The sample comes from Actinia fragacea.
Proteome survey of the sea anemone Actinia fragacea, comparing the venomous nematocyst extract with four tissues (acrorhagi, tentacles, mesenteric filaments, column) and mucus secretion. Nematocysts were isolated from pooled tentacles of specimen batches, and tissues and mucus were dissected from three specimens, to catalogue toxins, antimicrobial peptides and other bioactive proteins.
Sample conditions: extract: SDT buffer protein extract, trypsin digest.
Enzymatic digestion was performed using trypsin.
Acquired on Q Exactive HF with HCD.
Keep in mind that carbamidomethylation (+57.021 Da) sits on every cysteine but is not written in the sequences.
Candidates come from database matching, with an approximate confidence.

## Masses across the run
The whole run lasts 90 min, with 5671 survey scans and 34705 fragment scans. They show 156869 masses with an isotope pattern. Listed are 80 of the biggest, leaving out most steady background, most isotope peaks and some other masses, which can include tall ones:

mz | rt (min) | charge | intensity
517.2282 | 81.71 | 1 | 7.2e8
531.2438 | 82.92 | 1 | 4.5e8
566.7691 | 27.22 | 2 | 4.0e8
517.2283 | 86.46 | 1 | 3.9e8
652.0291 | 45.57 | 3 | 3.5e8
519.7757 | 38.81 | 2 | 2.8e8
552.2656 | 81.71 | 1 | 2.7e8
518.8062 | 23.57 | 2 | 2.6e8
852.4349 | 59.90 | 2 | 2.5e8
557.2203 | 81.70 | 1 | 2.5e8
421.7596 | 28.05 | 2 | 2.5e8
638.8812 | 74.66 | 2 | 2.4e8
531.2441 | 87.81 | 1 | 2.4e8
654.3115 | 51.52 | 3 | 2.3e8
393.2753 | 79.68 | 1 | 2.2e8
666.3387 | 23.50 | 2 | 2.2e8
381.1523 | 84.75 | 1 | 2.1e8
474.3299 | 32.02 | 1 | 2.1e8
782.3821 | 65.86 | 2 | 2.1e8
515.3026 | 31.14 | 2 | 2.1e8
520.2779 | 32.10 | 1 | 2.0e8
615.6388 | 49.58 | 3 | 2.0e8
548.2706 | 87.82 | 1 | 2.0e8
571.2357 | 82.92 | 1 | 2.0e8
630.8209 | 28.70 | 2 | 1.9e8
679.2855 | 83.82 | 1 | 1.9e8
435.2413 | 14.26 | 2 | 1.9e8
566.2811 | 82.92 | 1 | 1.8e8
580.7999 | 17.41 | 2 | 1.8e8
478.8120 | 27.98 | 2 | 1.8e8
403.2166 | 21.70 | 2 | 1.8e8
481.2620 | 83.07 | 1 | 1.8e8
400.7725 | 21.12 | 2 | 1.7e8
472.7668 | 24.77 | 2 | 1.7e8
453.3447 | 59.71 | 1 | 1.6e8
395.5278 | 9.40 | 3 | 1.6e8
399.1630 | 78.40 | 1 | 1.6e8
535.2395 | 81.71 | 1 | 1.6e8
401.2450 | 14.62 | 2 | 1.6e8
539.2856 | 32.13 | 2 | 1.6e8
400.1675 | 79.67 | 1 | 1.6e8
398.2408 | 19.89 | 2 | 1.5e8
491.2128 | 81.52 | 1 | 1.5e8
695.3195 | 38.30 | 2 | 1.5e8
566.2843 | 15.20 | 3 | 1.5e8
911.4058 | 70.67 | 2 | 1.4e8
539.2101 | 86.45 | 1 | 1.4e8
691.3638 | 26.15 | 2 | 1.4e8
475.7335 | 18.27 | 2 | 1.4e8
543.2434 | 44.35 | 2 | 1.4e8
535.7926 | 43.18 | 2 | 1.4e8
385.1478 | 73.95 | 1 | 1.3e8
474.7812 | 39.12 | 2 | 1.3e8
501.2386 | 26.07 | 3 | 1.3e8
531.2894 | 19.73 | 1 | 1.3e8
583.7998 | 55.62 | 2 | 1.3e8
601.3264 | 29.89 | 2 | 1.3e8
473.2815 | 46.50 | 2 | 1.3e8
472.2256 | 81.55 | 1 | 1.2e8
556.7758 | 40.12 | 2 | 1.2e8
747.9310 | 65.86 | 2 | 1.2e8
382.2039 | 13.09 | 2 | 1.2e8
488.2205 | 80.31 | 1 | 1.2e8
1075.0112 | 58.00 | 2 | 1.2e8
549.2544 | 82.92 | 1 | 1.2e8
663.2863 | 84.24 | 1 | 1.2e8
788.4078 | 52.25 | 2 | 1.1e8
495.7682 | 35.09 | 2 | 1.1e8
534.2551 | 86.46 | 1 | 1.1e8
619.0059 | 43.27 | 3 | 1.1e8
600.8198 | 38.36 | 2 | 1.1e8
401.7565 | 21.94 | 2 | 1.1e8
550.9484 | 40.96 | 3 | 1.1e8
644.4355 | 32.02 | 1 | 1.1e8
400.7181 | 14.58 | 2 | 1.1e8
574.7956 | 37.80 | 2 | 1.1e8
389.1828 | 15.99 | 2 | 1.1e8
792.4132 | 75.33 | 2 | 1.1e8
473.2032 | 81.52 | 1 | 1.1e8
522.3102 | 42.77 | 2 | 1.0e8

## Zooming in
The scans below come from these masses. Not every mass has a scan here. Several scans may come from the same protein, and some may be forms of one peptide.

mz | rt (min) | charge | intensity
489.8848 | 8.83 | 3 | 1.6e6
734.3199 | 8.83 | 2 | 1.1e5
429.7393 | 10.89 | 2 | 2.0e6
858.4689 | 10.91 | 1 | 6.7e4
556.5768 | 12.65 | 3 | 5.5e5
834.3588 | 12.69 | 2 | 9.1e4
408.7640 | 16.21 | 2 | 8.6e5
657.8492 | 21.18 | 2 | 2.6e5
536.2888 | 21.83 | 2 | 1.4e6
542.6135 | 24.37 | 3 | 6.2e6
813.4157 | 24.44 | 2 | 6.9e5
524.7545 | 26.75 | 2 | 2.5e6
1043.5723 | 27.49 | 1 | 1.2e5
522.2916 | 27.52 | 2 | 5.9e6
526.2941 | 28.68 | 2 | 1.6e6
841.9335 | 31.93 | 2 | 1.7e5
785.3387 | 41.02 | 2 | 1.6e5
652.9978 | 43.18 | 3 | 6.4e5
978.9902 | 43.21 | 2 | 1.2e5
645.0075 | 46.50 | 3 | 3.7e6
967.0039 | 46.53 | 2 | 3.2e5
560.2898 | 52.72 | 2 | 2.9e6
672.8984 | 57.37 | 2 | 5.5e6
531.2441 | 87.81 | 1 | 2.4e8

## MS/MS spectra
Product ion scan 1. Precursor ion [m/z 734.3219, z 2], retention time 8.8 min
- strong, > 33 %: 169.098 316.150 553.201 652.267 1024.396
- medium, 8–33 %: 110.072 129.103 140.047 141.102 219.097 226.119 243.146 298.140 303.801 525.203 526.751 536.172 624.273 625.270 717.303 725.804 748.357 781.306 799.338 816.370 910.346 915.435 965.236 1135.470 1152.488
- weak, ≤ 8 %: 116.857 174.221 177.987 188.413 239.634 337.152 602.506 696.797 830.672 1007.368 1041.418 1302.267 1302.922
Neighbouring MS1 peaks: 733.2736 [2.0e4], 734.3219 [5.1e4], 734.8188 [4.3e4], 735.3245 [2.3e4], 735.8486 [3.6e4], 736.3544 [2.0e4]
Plausible peptides: {"GDENHVEENKPAE": "99%"}
Protein: Failed axon connections homolog (LOC116292858, A0A6P8HM51, Actinia tenebrosa)
Fragment ions:
110.072 imm H
141.102 int. PA-CO
169.098 int. PA
219.097 y2
243.146 int. NK
298.140 y3-H2O
316.150 y3
525.203 a5
526.751 y9++
536.172 b5-NH3
553.201 b5
624.273 a6
625.270 b11++
652.267 b6
696.797 y12-H2O++
725.804 precursor-NH3++
781.306 b7
799.338 y7-NH3
816.370 y7
910.346 b8
915.435 y8
1007.368 b9-NH3
1024.396 b9
1135.470 b10-NH3
1152.488 b10

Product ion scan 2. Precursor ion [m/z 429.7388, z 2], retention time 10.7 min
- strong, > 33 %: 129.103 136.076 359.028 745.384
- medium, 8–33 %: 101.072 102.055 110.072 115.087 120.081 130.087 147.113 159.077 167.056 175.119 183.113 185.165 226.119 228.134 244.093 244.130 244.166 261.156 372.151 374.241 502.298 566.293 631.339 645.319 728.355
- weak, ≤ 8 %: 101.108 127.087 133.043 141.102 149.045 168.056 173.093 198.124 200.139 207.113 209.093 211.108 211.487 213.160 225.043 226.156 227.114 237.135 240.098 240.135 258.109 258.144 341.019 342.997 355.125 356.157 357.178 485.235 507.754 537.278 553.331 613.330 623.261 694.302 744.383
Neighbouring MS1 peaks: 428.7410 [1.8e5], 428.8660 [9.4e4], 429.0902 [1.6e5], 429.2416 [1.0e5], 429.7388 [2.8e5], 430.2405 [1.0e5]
Plausible peptides: {"INEQINK": "98%"}
Protein: Ferritin (LOC116295308, A0A6P8I269, Actinia tenebrosa)
Fragment ions:
101.072 imm Q
101.108 imm K
102.055 imm E
129.103 y1-H2O
130.087 y1-NH3
147.113 y1
200.139 a2
211.108 b2-NH3
228.134 b2
244.130 y2-NH3
261.156 y2
357.178 b3
372.151 int. NEQ
374.241 y3
485.235 b4
502.298 y4
613.330 y5-H2O
631.339 y5
728.355 y6-NH3
745.384 y6

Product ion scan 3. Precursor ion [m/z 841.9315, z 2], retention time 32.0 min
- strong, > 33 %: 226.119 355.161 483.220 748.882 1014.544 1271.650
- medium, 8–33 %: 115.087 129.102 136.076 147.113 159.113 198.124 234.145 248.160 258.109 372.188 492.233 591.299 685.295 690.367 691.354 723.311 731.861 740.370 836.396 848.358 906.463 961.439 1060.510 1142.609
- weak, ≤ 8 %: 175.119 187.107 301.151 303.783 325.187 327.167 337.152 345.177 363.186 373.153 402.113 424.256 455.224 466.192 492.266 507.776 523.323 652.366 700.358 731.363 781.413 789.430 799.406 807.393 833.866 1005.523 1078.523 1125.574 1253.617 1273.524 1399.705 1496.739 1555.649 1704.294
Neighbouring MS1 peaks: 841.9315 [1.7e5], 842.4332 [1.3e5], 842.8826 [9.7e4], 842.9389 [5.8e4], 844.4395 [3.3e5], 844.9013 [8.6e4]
Plausible peptides: {"SVPQEQPQVVVEESK": "99%"}
Protein: Failed axon connections homolog (LOC116292858, A0A6P8HM51, Actinia tenebrosa)
Fragment ions:
129.102 y1-H2O
147.113 y1
159.113 a2
187.107 b2
198.124 int. PQ-CO
226.119 int. PQ
234.145 y2
258.109 int. QE
325.187 int. VPQ
337.152 int. PQE-H2O
345.177 y3-H2O
355.161 int. PQE
363.186 y3
424.256 int. PQVV
483.220 int. PQEQ
492.233 y4
507.776 y9++
523.323 int. PQVVV
591.299 y5
652.366 int. PQVVVE
690.367 y6
691.354 y12-H2O++
700.358 y12++
740.370 y13-NH3++
748.882 y13++
789.430 y7
1014.544 y9
1125.574 y10-NH3
1142.609 y10
1271.650 y11
1399.705 y12
1496.739 y13

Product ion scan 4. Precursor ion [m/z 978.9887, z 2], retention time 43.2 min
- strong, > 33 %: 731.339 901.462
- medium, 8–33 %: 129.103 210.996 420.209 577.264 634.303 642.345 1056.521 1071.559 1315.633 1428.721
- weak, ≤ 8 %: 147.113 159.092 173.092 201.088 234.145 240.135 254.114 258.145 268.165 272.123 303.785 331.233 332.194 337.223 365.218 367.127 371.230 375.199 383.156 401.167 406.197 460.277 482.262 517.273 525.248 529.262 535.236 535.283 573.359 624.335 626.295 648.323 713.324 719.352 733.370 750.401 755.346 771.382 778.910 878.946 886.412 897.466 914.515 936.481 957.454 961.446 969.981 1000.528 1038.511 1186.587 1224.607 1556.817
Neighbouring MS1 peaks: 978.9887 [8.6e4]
Plausible peptides: {"EAAEKIEDAVPAVVDGESK": "99%"}
Protein: Failed axon connections homolog (LOC116292858, A0A6P8HM51, Actinia tenebrosa)
Fragment ions:
129.103 y1-H2O
147.113 y1
173.092 a2
201.088 b2
234.145 y2
240.135 int. EK-H2O
254.114 b3-H2O
258.145 int. EK
268.165 int. AVP
272.123 b3
371.230 int. EKI
383.156 b4-H2O
401.167 b4
420.209 y4
482.262 int. PAVVD
529.262 b5
535.236 y5
624.335 b6-H2O
634.303 y6
642.345 b6
733.370 y7
771.382 b7
778.910 y15++
878.946 y17++
886.412 b8
901.462 y9
957.454 b9
969.981 precursor-H2O++
1000.528 y10
1038.511 b10-H2O
1056.521 b10
1071.559 y11
1186.587 y12
1224.607 b12
1315.633 y13
1428.721 y14
1556.817 y15

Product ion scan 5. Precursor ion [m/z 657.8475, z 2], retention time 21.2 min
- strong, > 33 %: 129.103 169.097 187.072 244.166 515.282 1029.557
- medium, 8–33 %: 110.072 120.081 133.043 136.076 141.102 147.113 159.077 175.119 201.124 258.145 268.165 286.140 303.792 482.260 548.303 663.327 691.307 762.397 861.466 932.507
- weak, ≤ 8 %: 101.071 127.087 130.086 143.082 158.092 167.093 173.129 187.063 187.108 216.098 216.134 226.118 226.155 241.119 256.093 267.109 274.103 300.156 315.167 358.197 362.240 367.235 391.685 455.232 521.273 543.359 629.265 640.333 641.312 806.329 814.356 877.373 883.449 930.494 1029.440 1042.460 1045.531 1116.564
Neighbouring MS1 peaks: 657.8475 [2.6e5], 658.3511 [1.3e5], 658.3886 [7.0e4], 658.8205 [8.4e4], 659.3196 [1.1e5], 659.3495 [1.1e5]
Plausible peptides: {"DAVPAVVDGESKK": "99%"}
Protein: Failed axon connections homolog (LOC116292858, A0A6P8HM51, Actinia tenebrosa)
Fragment ions:
129.103 y1-H2O
130.086 y1-NH3
141.102 int. PA-CO
147.113 y1
159.077 a2
169.097 int. PA
187.072 b2
216.134 int. SK
256.093 int. GES-H2O
258.145 a3
268.165 int. AVP
274.103 int. GES
286.140 b3
362.240 y3
367.235 int. VPAV
482.260 int. PAVVD
515.282 y10++
548.303 y5
663.327 y6
762.397 y7
861.466 y8
932.507 y9
1029.557 y10

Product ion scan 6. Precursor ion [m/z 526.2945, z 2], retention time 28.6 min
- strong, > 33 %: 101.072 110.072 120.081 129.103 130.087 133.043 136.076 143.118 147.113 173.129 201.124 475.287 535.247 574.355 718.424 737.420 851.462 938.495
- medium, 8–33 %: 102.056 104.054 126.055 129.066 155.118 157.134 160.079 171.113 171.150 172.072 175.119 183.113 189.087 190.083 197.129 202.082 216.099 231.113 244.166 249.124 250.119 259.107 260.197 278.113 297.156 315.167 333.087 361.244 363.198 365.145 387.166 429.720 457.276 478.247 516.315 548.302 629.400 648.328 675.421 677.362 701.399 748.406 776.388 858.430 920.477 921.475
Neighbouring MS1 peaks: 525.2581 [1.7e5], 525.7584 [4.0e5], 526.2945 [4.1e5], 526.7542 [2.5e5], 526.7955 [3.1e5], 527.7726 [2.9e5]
Plausible peptides: {"LSNYVNTLK": "99%"}
Protein: Ferritin (LOC116295308, A0A6P8I269, Actinia tenebrosa)
Fragment ions:
129.103 y1-H2O
130.087 y1-NH3
136.076 imm Y
147.113 y1
173.129 a2
183.113 b2-H2O
201.124 b2
260.197 y2
297.156 b3-H2O
315.167 b3
361.244 y3
365.145 int. SNY
457.276 y4-H2O
475.287 y4
574.355 y5
737.420 y6
851.462 y7
920.477 y8-H2O
921.475 y8-NH3
938.495 y8

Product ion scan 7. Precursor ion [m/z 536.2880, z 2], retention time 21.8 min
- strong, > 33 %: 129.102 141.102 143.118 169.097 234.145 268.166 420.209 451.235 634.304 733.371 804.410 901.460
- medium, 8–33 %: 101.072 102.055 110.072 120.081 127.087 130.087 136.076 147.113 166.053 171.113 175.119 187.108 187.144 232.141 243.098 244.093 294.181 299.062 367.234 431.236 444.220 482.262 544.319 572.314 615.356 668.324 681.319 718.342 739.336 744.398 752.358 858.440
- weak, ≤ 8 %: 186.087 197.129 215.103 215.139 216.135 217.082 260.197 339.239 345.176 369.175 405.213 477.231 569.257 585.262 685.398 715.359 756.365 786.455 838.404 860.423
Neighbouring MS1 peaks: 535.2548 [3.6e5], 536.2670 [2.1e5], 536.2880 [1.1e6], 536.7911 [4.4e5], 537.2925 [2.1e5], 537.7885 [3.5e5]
Compared with scan 4, the neutral mass is about 885.40 Da lighter. Shared peaks include that scan's y1, y2, y4, y6, y7 and y9. Moved by the same mass: scan 4's b10 to 171.113 (b2 here).
Plausible peptides: {"AVPAVVDGESK": "99%"}
Protein: Failed axon connections homolog (LOC116292858, A0A6P8HM51, Actinia tenebrosa)
Fragment ions:
102.055 imm E
129.102 y1-H2O
130.087 y1-NH3
141.102 int. PA-CO
143.118 a2
147.113 y1
169.097 int. PA
171.113 b2
187.108 int. VD-CO
197.129 int. VP
215.103 int. VD
216.135 y2-H2O
217.082 int. ES
234.145 y2
268.166 b3
345.176 y3-H2O
367.234 int. VPAV
420.209 y4
451.235 y9++
482.262 int. PAVVD
634.304 y6
715.359 y7-H2O
733.371 y7
804.410 y8
901.460 y9

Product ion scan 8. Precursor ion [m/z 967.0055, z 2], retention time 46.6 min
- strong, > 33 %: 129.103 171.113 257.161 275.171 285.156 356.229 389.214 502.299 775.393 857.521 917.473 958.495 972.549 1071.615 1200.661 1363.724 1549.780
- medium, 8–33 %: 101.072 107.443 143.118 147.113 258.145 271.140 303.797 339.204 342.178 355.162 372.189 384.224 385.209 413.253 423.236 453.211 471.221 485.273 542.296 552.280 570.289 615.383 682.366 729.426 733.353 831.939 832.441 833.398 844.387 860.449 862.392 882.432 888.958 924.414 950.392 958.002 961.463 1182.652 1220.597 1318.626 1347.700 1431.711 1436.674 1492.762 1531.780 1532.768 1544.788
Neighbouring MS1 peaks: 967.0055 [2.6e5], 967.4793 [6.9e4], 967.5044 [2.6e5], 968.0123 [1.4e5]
Plausible peptides: {"VGGGLGEYEVDKNLLNQK": "99%"}
Protein: Ferritin (LOC116295308, A0A6P8I269, Actinia tenebrosa)
Fragment ions:
101.072 imm Q
129.103 a2
143.118 int. GL-CO
147.113 y1
171.113 int. GL
257.161 y2-H2O
258.145 y2-NH3
271.140 b4
275.171 y2
285.156 int. GGGL
356.229 a5
372.189 y3-NH3
384.224 b5
389.214 y3
423.236 b6-H2O
485.273 y4-NH3
502.299 y4
542.296 a7
552.280 b7-H2O
570.289 b7
615.383 y5
682.366 y11++
729.426 y6
733.353 b8
775.393 y13++
831.939 y14++
832.441 y14++ isotope
844.387 b9-H2O
857.521 y7
860.449 y15++
862.392 b9
888.958 y16++
917.473 y17++
958.002 precursor-H2O++
958.495 precursor-NH3++
961.463 b10
972.549 y8
1071.615 y9
1182.652 y10-H2O
1200.661 y10
1318.626 b13
1363.724 y11
1431.711 b14
1492.762 y12
1531.780 y13-H2O
1532.768 y13-NH3
1544.788 b15
1549.780 y13

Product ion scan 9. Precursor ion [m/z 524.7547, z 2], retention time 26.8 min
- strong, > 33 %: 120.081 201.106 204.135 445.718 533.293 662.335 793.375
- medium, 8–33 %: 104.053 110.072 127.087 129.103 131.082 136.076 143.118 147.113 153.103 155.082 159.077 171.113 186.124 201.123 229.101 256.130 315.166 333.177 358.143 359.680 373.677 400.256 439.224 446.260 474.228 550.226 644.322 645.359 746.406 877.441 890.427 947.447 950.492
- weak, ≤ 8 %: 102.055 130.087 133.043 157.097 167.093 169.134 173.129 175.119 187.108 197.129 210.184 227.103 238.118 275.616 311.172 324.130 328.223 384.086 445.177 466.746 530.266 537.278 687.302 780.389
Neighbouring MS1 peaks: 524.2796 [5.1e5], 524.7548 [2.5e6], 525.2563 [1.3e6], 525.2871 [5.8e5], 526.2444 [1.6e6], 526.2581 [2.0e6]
Plausible peptides: {"TGPMESLEGK": "99%"}
Protein: Ferritin (LOC116295308, A0A6P8I269, Actinia tenebrosa)
Fragment ions:
102.055 imm E
104.053 imm M
127.087 int. GP-CO
129.103 y1-H2O
130.087 y1-NH3
131.082 a2
147.113 y1
155.082 int. GP
159.077 b2
173.129 int. SL-CO
186.124 y2-H2O
187.108 y2-NH3
201.106 int. PM-CO
201.123 int. SL
204.135 y2
229.101 int. PM
238.118 b3-H2O
256.130 b3
315.166 y3-H2O
333.177 y3
358.143 int. PME
445.177 int. PMES
445.718 y8++
446.260 y4
474.228 y9++
533.293 y5
644.322 y6-H2O
662.335 y6
687.302 int. PMESLE
793.375 y7
890.427 y8
947.447 y9

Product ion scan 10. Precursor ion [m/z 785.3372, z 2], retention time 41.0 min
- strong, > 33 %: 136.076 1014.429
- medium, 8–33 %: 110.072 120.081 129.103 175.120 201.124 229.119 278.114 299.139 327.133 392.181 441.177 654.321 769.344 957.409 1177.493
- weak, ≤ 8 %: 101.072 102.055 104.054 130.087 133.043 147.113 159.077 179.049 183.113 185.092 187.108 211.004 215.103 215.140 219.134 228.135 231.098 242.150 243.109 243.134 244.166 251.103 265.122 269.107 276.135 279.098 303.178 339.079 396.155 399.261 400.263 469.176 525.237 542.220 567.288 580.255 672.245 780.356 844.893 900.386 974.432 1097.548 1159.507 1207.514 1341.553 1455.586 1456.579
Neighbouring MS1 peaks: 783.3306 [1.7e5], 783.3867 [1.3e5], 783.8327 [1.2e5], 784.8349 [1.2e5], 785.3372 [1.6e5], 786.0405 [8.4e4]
Plausible peptides: {"IDYYGGMDSTYQR picked at isotope +1": "99%"}
Protein: Digestive cysteine proteinase 2-like (LOC116287294, A0A6P8H074, Actinia tenebrosa)
Fragment ions:
101.072 imm Q
104.054 imm M
136.076 imm Y
175.120 y1
201.124 a2
229.119 b2
251.103 int. DY-CO
278.114 int. YGG
279.098 int. DY
299.139 int. YY-CO
303.178 y2
327.133 int. YY
392.181 b3
441.177 int. YYGG
567.288 y4
654.321 y5
769.344 y6
900.386 y7
957.409 y8
1014.429 y9
1177.493 y10
1455.586 y12
1456.579 y12 isotope

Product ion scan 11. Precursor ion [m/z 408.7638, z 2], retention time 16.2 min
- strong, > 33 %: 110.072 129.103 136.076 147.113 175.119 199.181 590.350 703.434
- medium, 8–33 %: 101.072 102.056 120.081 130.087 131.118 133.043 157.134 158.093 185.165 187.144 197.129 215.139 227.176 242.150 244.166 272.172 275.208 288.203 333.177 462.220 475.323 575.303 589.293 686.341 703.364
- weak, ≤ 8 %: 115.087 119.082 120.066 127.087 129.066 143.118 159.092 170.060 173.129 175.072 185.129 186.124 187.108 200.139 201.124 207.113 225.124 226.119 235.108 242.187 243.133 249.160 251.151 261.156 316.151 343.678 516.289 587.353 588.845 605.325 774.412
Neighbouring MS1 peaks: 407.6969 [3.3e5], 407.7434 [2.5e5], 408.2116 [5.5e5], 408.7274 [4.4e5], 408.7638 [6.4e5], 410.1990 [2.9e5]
Plausible peptides: {"ILDSLKK": "45%", "IIDSLKK": "20%", "LIDSLKK": "20%", "other": "15%"}
Protein: Ferritin (LOC116295308, A0A6P8I269, Actinia tenebrosa), if the peptide is right
Fragment ions (top candidate):
129.103 y1-H2O
130.087 y1-NH3
147.113 y1
199.181 a2
227.176 b2
275.208 y2
316.151 int. LDS
475.323 y4
590.350 y5
703.434 y6

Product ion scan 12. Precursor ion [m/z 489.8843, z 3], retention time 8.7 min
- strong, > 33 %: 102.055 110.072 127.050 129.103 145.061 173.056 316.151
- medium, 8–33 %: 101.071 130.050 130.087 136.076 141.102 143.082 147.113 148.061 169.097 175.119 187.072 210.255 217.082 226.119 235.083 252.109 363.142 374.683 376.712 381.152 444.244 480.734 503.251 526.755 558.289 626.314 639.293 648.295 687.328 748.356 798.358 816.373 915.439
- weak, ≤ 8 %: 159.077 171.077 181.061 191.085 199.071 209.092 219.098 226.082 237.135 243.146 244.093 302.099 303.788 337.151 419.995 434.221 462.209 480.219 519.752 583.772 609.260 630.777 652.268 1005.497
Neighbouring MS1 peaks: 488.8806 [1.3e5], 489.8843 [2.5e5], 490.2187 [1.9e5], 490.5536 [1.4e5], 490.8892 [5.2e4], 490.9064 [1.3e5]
Same neutral mass as scan 1, at another charge and at about the same time. The peaks in common include that scan's b6, y2, y3, y7, y8 and y9++.
Plausible peptides: {"GDENHVEENKPAE": "99%"}
Protein: Failed axon connections homolog (LOC116292858, A0A6P8HM51, Actinia tenebrosa)
Fragment ions:
102.055 imm E
110.072 imm H
130.050 y1-H2O
145.061 a2
148.061 y1
173.056 b2
219.098 y2
302.099 b3
316.151 y3
363.142 int. ENH-H2O
381.152 int. ENH
444.244 y4
480.219 int. ENHV
526.755 y9++
558.289 y5
583.772 y10++
639.293 y11-H2O++
648.295 y11++
652.268 b6
687.328 y6
798.358 y7-H2O
816.373 y7
915.439 y8

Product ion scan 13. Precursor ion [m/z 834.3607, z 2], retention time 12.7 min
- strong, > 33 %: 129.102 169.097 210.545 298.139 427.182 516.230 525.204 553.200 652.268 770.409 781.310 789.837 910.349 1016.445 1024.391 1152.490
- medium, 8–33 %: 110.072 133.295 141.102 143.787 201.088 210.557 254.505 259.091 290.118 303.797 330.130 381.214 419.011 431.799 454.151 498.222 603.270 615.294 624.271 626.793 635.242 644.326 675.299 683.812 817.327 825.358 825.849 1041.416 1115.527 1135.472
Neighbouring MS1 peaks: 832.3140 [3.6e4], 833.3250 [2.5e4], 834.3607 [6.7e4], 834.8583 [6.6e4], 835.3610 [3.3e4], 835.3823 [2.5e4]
Compared with scan 12, the neutral mass is about 200.08 Da heavier. Recurring here: that scan's b6. Shifted by that mass, divided by the ion's charge: scan 12's y3 to 516.230 (y5 here), y4 to 644.326 (y6 here), y7 to 1016.445 (y9 here), y8 to 1115.527 (y10 here), y9++ to 626.793 (y11++ here).
Plausible peptides: {"GDENHVEENKPAEEA": "99%"}
Protein: Failed axon connections homolog (LOC116292858, A0A6P8HM51, Actinia tenebrosa)
Fragment ions:
110.072 imm H
141.102 int. PA-CO
169.097 int. PA
201.088 y2-H2O
259.091 int. EE
298.139 int. PAE
330.130 y3-H2O
427.182 int. PAEE
498.222 y5-H2O
516.230 y5
525.204 a5
553.200 b5
624.271 a6
626.793 y11++
635.242 b6-NH3
644.326 y6
652.268 b6
675.299 y12-NH3++
683.812 y12++
781.310 b7
789.837 b14++
825.358 precursor-H2O++
825.849 precursor-NH3++
910.349 b8
1016.445 y9
1024.391 b9
1115.527 y10
1135.472 b10-NH3
1152.490 b10

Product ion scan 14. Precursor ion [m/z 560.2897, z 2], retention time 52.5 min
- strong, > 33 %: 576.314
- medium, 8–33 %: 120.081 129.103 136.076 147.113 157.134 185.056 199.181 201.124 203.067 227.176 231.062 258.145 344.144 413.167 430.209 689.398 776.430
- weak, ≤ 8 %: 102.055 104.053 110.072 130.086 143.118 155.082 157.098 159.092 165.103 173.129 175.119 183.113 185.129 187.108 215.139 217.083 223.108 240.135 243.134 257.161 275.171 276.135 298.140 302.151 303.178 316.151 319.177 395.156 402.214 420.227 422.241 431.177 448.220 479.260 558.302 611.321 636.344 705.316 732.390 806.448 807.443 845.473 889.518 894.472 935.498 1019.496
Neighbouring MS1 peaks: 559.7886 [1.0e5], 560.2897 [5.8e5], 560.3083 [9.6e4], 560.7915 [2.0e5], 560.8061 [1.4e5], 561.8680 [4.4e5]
Plausible peptides: {"DDISLPGFQK": "99%"}
Protein: Ferritin (LOC116295308, A0A6P8I269, Actinia tenebrosa)
Fragment ions:
120.081 imm F
129.103 y1-H2O
130.086 y1-NH3
147.113 y1
155.082 int. PG
173.129 int. IS-CO
183.113 int. IS-H2O
201.124 int. IS
203.067 a2
231.062 b2
257.161 y2-H2O
258.145 y2-NH3
275.171 y2
276.135 int. FQ
302.151 int. PGF
316.151 a3
344.144 b3
413.167 b4-H2O
422.241 y3
430.209 int. PGFQ
431.177 b4
479.260 y4
576.314 y5
689.398 y6
776.430 y7
889.518 y8

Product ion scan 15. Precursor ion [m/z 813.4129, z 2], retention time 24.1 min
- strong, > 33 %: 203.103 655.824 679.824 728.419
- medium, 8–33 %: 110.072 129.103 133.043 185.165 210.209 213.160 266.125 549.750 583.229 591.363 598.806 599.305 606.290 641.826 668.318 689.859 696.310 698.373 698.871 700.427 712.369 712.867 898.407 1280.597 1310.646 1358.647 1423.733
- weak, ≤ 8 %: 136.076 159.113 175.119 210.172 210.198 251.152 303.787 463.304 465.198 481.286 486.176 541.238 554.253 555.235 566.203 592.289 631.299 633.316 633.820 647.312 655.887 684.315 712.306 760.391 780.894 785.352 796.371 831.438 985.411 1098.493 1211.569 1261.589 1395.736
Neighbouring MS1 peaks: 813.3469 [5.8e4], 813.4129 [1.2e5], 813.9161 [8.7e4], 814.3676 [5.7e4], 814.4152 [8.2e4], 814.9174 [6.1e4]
Plausible peptides: {"VILHQHPPCNNIPS": "99%"}
Protein: Failed axon connections homolog (LOC116292858, A0A6P8HM51, Actinia tenebrosa)
Fragment ions:
110.072 imm H
133.043 imm C(cam)
185.165 a2
203.103 y2
213.160 b2
251.152 int. LH
266.125 int. HQ
463.304 b4
486.176 int. PCNN
583.229 int. PPCNN
591.363 b5
598.806 b10++
647.312 b11-NH3++
655.824 b11++
700.427 a6
712.369 b12++
712.867 b12++ isotope
728.419 b6
898.407 y8
1310.646 b11
1395.736 a12
1423.733 b12

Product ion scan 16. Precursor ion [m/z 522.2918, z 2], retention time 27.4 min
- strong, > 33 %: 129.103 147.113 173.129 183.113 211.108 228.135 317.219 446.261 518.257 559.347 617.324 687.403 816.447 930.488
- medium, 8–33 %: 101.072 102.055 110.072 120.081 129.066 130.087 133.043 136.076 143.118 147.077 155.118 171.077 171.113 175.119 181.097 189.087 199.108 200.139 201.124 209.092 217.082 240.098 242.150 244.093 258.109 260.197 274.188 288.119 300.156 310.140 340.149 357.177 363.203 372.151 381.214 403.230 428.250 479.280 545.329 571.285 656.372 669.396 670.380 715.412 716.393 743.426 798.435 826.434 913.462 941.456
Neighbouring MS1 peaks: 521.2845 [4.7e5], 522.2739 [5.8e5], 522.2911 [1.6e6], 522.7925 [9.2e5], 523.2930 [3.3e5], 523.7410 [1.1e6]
Plausible peptides: {"LNEQIEGIK": "99%"}
Protein: Ferritin (LOC116295308, A0A6P8I269, Actinia tenebrosa)
Fragment ions:
101.072 imm Q
102.055 imm E
129.103 y1-H2O
130.087 y1-NH3
147.113 y1
200.139 a2
211.108 b2-NH3
228.135 b2
260.197 y2
300.156 int. IEG
317.219 y3
340.149 b3-NH3
357.177 b3
372.151 int. NEQ
428.250 y4-H2O
446.261 y4
559.347 y5
669.396 y6-H2O
670.380 y6-NH3
687.403 y6
798.435 y7-H2O
816.447 y7
913.462 y8-NH3
930.488 y8

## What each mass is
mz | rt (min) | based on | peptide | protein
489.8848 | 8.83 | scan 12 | GDENHVEENKPAE | Failed axon connections homolog (A0A6P8HM51)
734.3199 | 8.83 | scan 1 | GDENHVEENKPAE | Failed axon connections homolog (A0A6P8HM51)
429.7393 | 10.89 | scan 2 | INEQINK | Ferritin (A0A6P8I269)
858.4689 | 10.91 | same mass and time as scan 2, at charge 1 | INEQINK | Ferritin (A0A6P8I269)
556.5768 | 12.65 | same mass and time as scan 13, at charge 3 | GDENHVEENKPAEEA | Failed axon connections homolog (A0A6P8HM51)
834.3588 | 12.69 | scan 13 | GDENHVEENKPAEEA | Failed axon connections homolog (A0A6P8HM51)
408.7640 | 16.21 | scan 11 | ILDSLKK (only a guess) | Ferritin (A0A6P8I269), if the peptide is right
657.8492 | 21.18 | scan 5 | DAVPAVVDGESKK | Failed axon connections homolog (A0A6P8HM51)
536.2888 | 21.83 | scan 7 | AVPAVVDGESK | Failed axon connections homolog (A0A6P8HM51)
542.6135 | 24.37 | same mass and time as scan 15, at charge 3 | VILHQHPPCNNIPS | Failed axon connections homolog (A0A6P8HM51)
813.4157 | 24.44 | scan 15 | VILHQHPPCNNIPS | Failed axon connections homolog (A0A6P8HM51)
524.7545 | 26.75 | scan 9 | TGPMESLEGK | Ferritin (A0A6P8I269)
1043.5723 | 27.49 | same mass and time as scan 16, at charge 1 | LNEQIEGIK | Ferritin (A0A6P8I269)
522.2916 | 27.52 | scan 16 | LNEQIEGIK | Ferritin (A0A6P8I269)
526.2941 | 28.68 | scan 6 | LSNYVNTLK | Ferritin (A0A6P8I269)
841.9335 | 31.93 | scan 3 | SVPQEQPQVVVEESK | Failed axon connections homolog (A0A6P8HM51)
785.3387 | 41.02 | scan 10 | IDYYGGMDSTYQR picked at isotope +1 | Digestive cysteine proteinase 2-like (A0A6P8H074)
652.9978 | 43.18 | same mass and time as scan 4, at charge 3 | EAAEKIEDAVPAVVDGESK | Failed axon connections homolog (A0A6P8HM51)
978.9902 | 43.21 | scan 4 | EAAEKIEDAVPAVVDGESK | Failed axon connections homolog (A0A6P8HM51)
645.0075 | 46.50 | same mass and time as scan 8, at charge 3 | VGGGLGEYEVDKNLLNQK | Ferritin (A0A6P8I269)
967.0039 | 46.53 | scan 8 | VGGGLGEYEVDKNLLNQK | Ferritin (A0A6P8I269)
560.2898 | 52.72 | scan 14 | DDISLPGFQK | Ferritin (A0A6P8I269)
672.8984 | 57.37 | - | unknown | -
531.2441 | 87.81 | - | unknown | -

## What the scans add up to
- Scans 1, 3, 4, 5, 7, 12, 13 and 15: 7 peptides of Failed axon connections homolog (LOC116292858, A0A6P8HM51, Actinia tenebrosa). These scans cover residues 7-56 and 66-79 of its 402 residues.
- Scans 2, 6, 8, 9, 14 and 16: 6 peptides of Ferritin (LOC116295308, A0A6P8I269, Actinia tenebrosa). These scans cover residues 61-77, 95-104, 189-197, 199-207 and 209-226 of its 226 residues. Scan 11 may belong here too.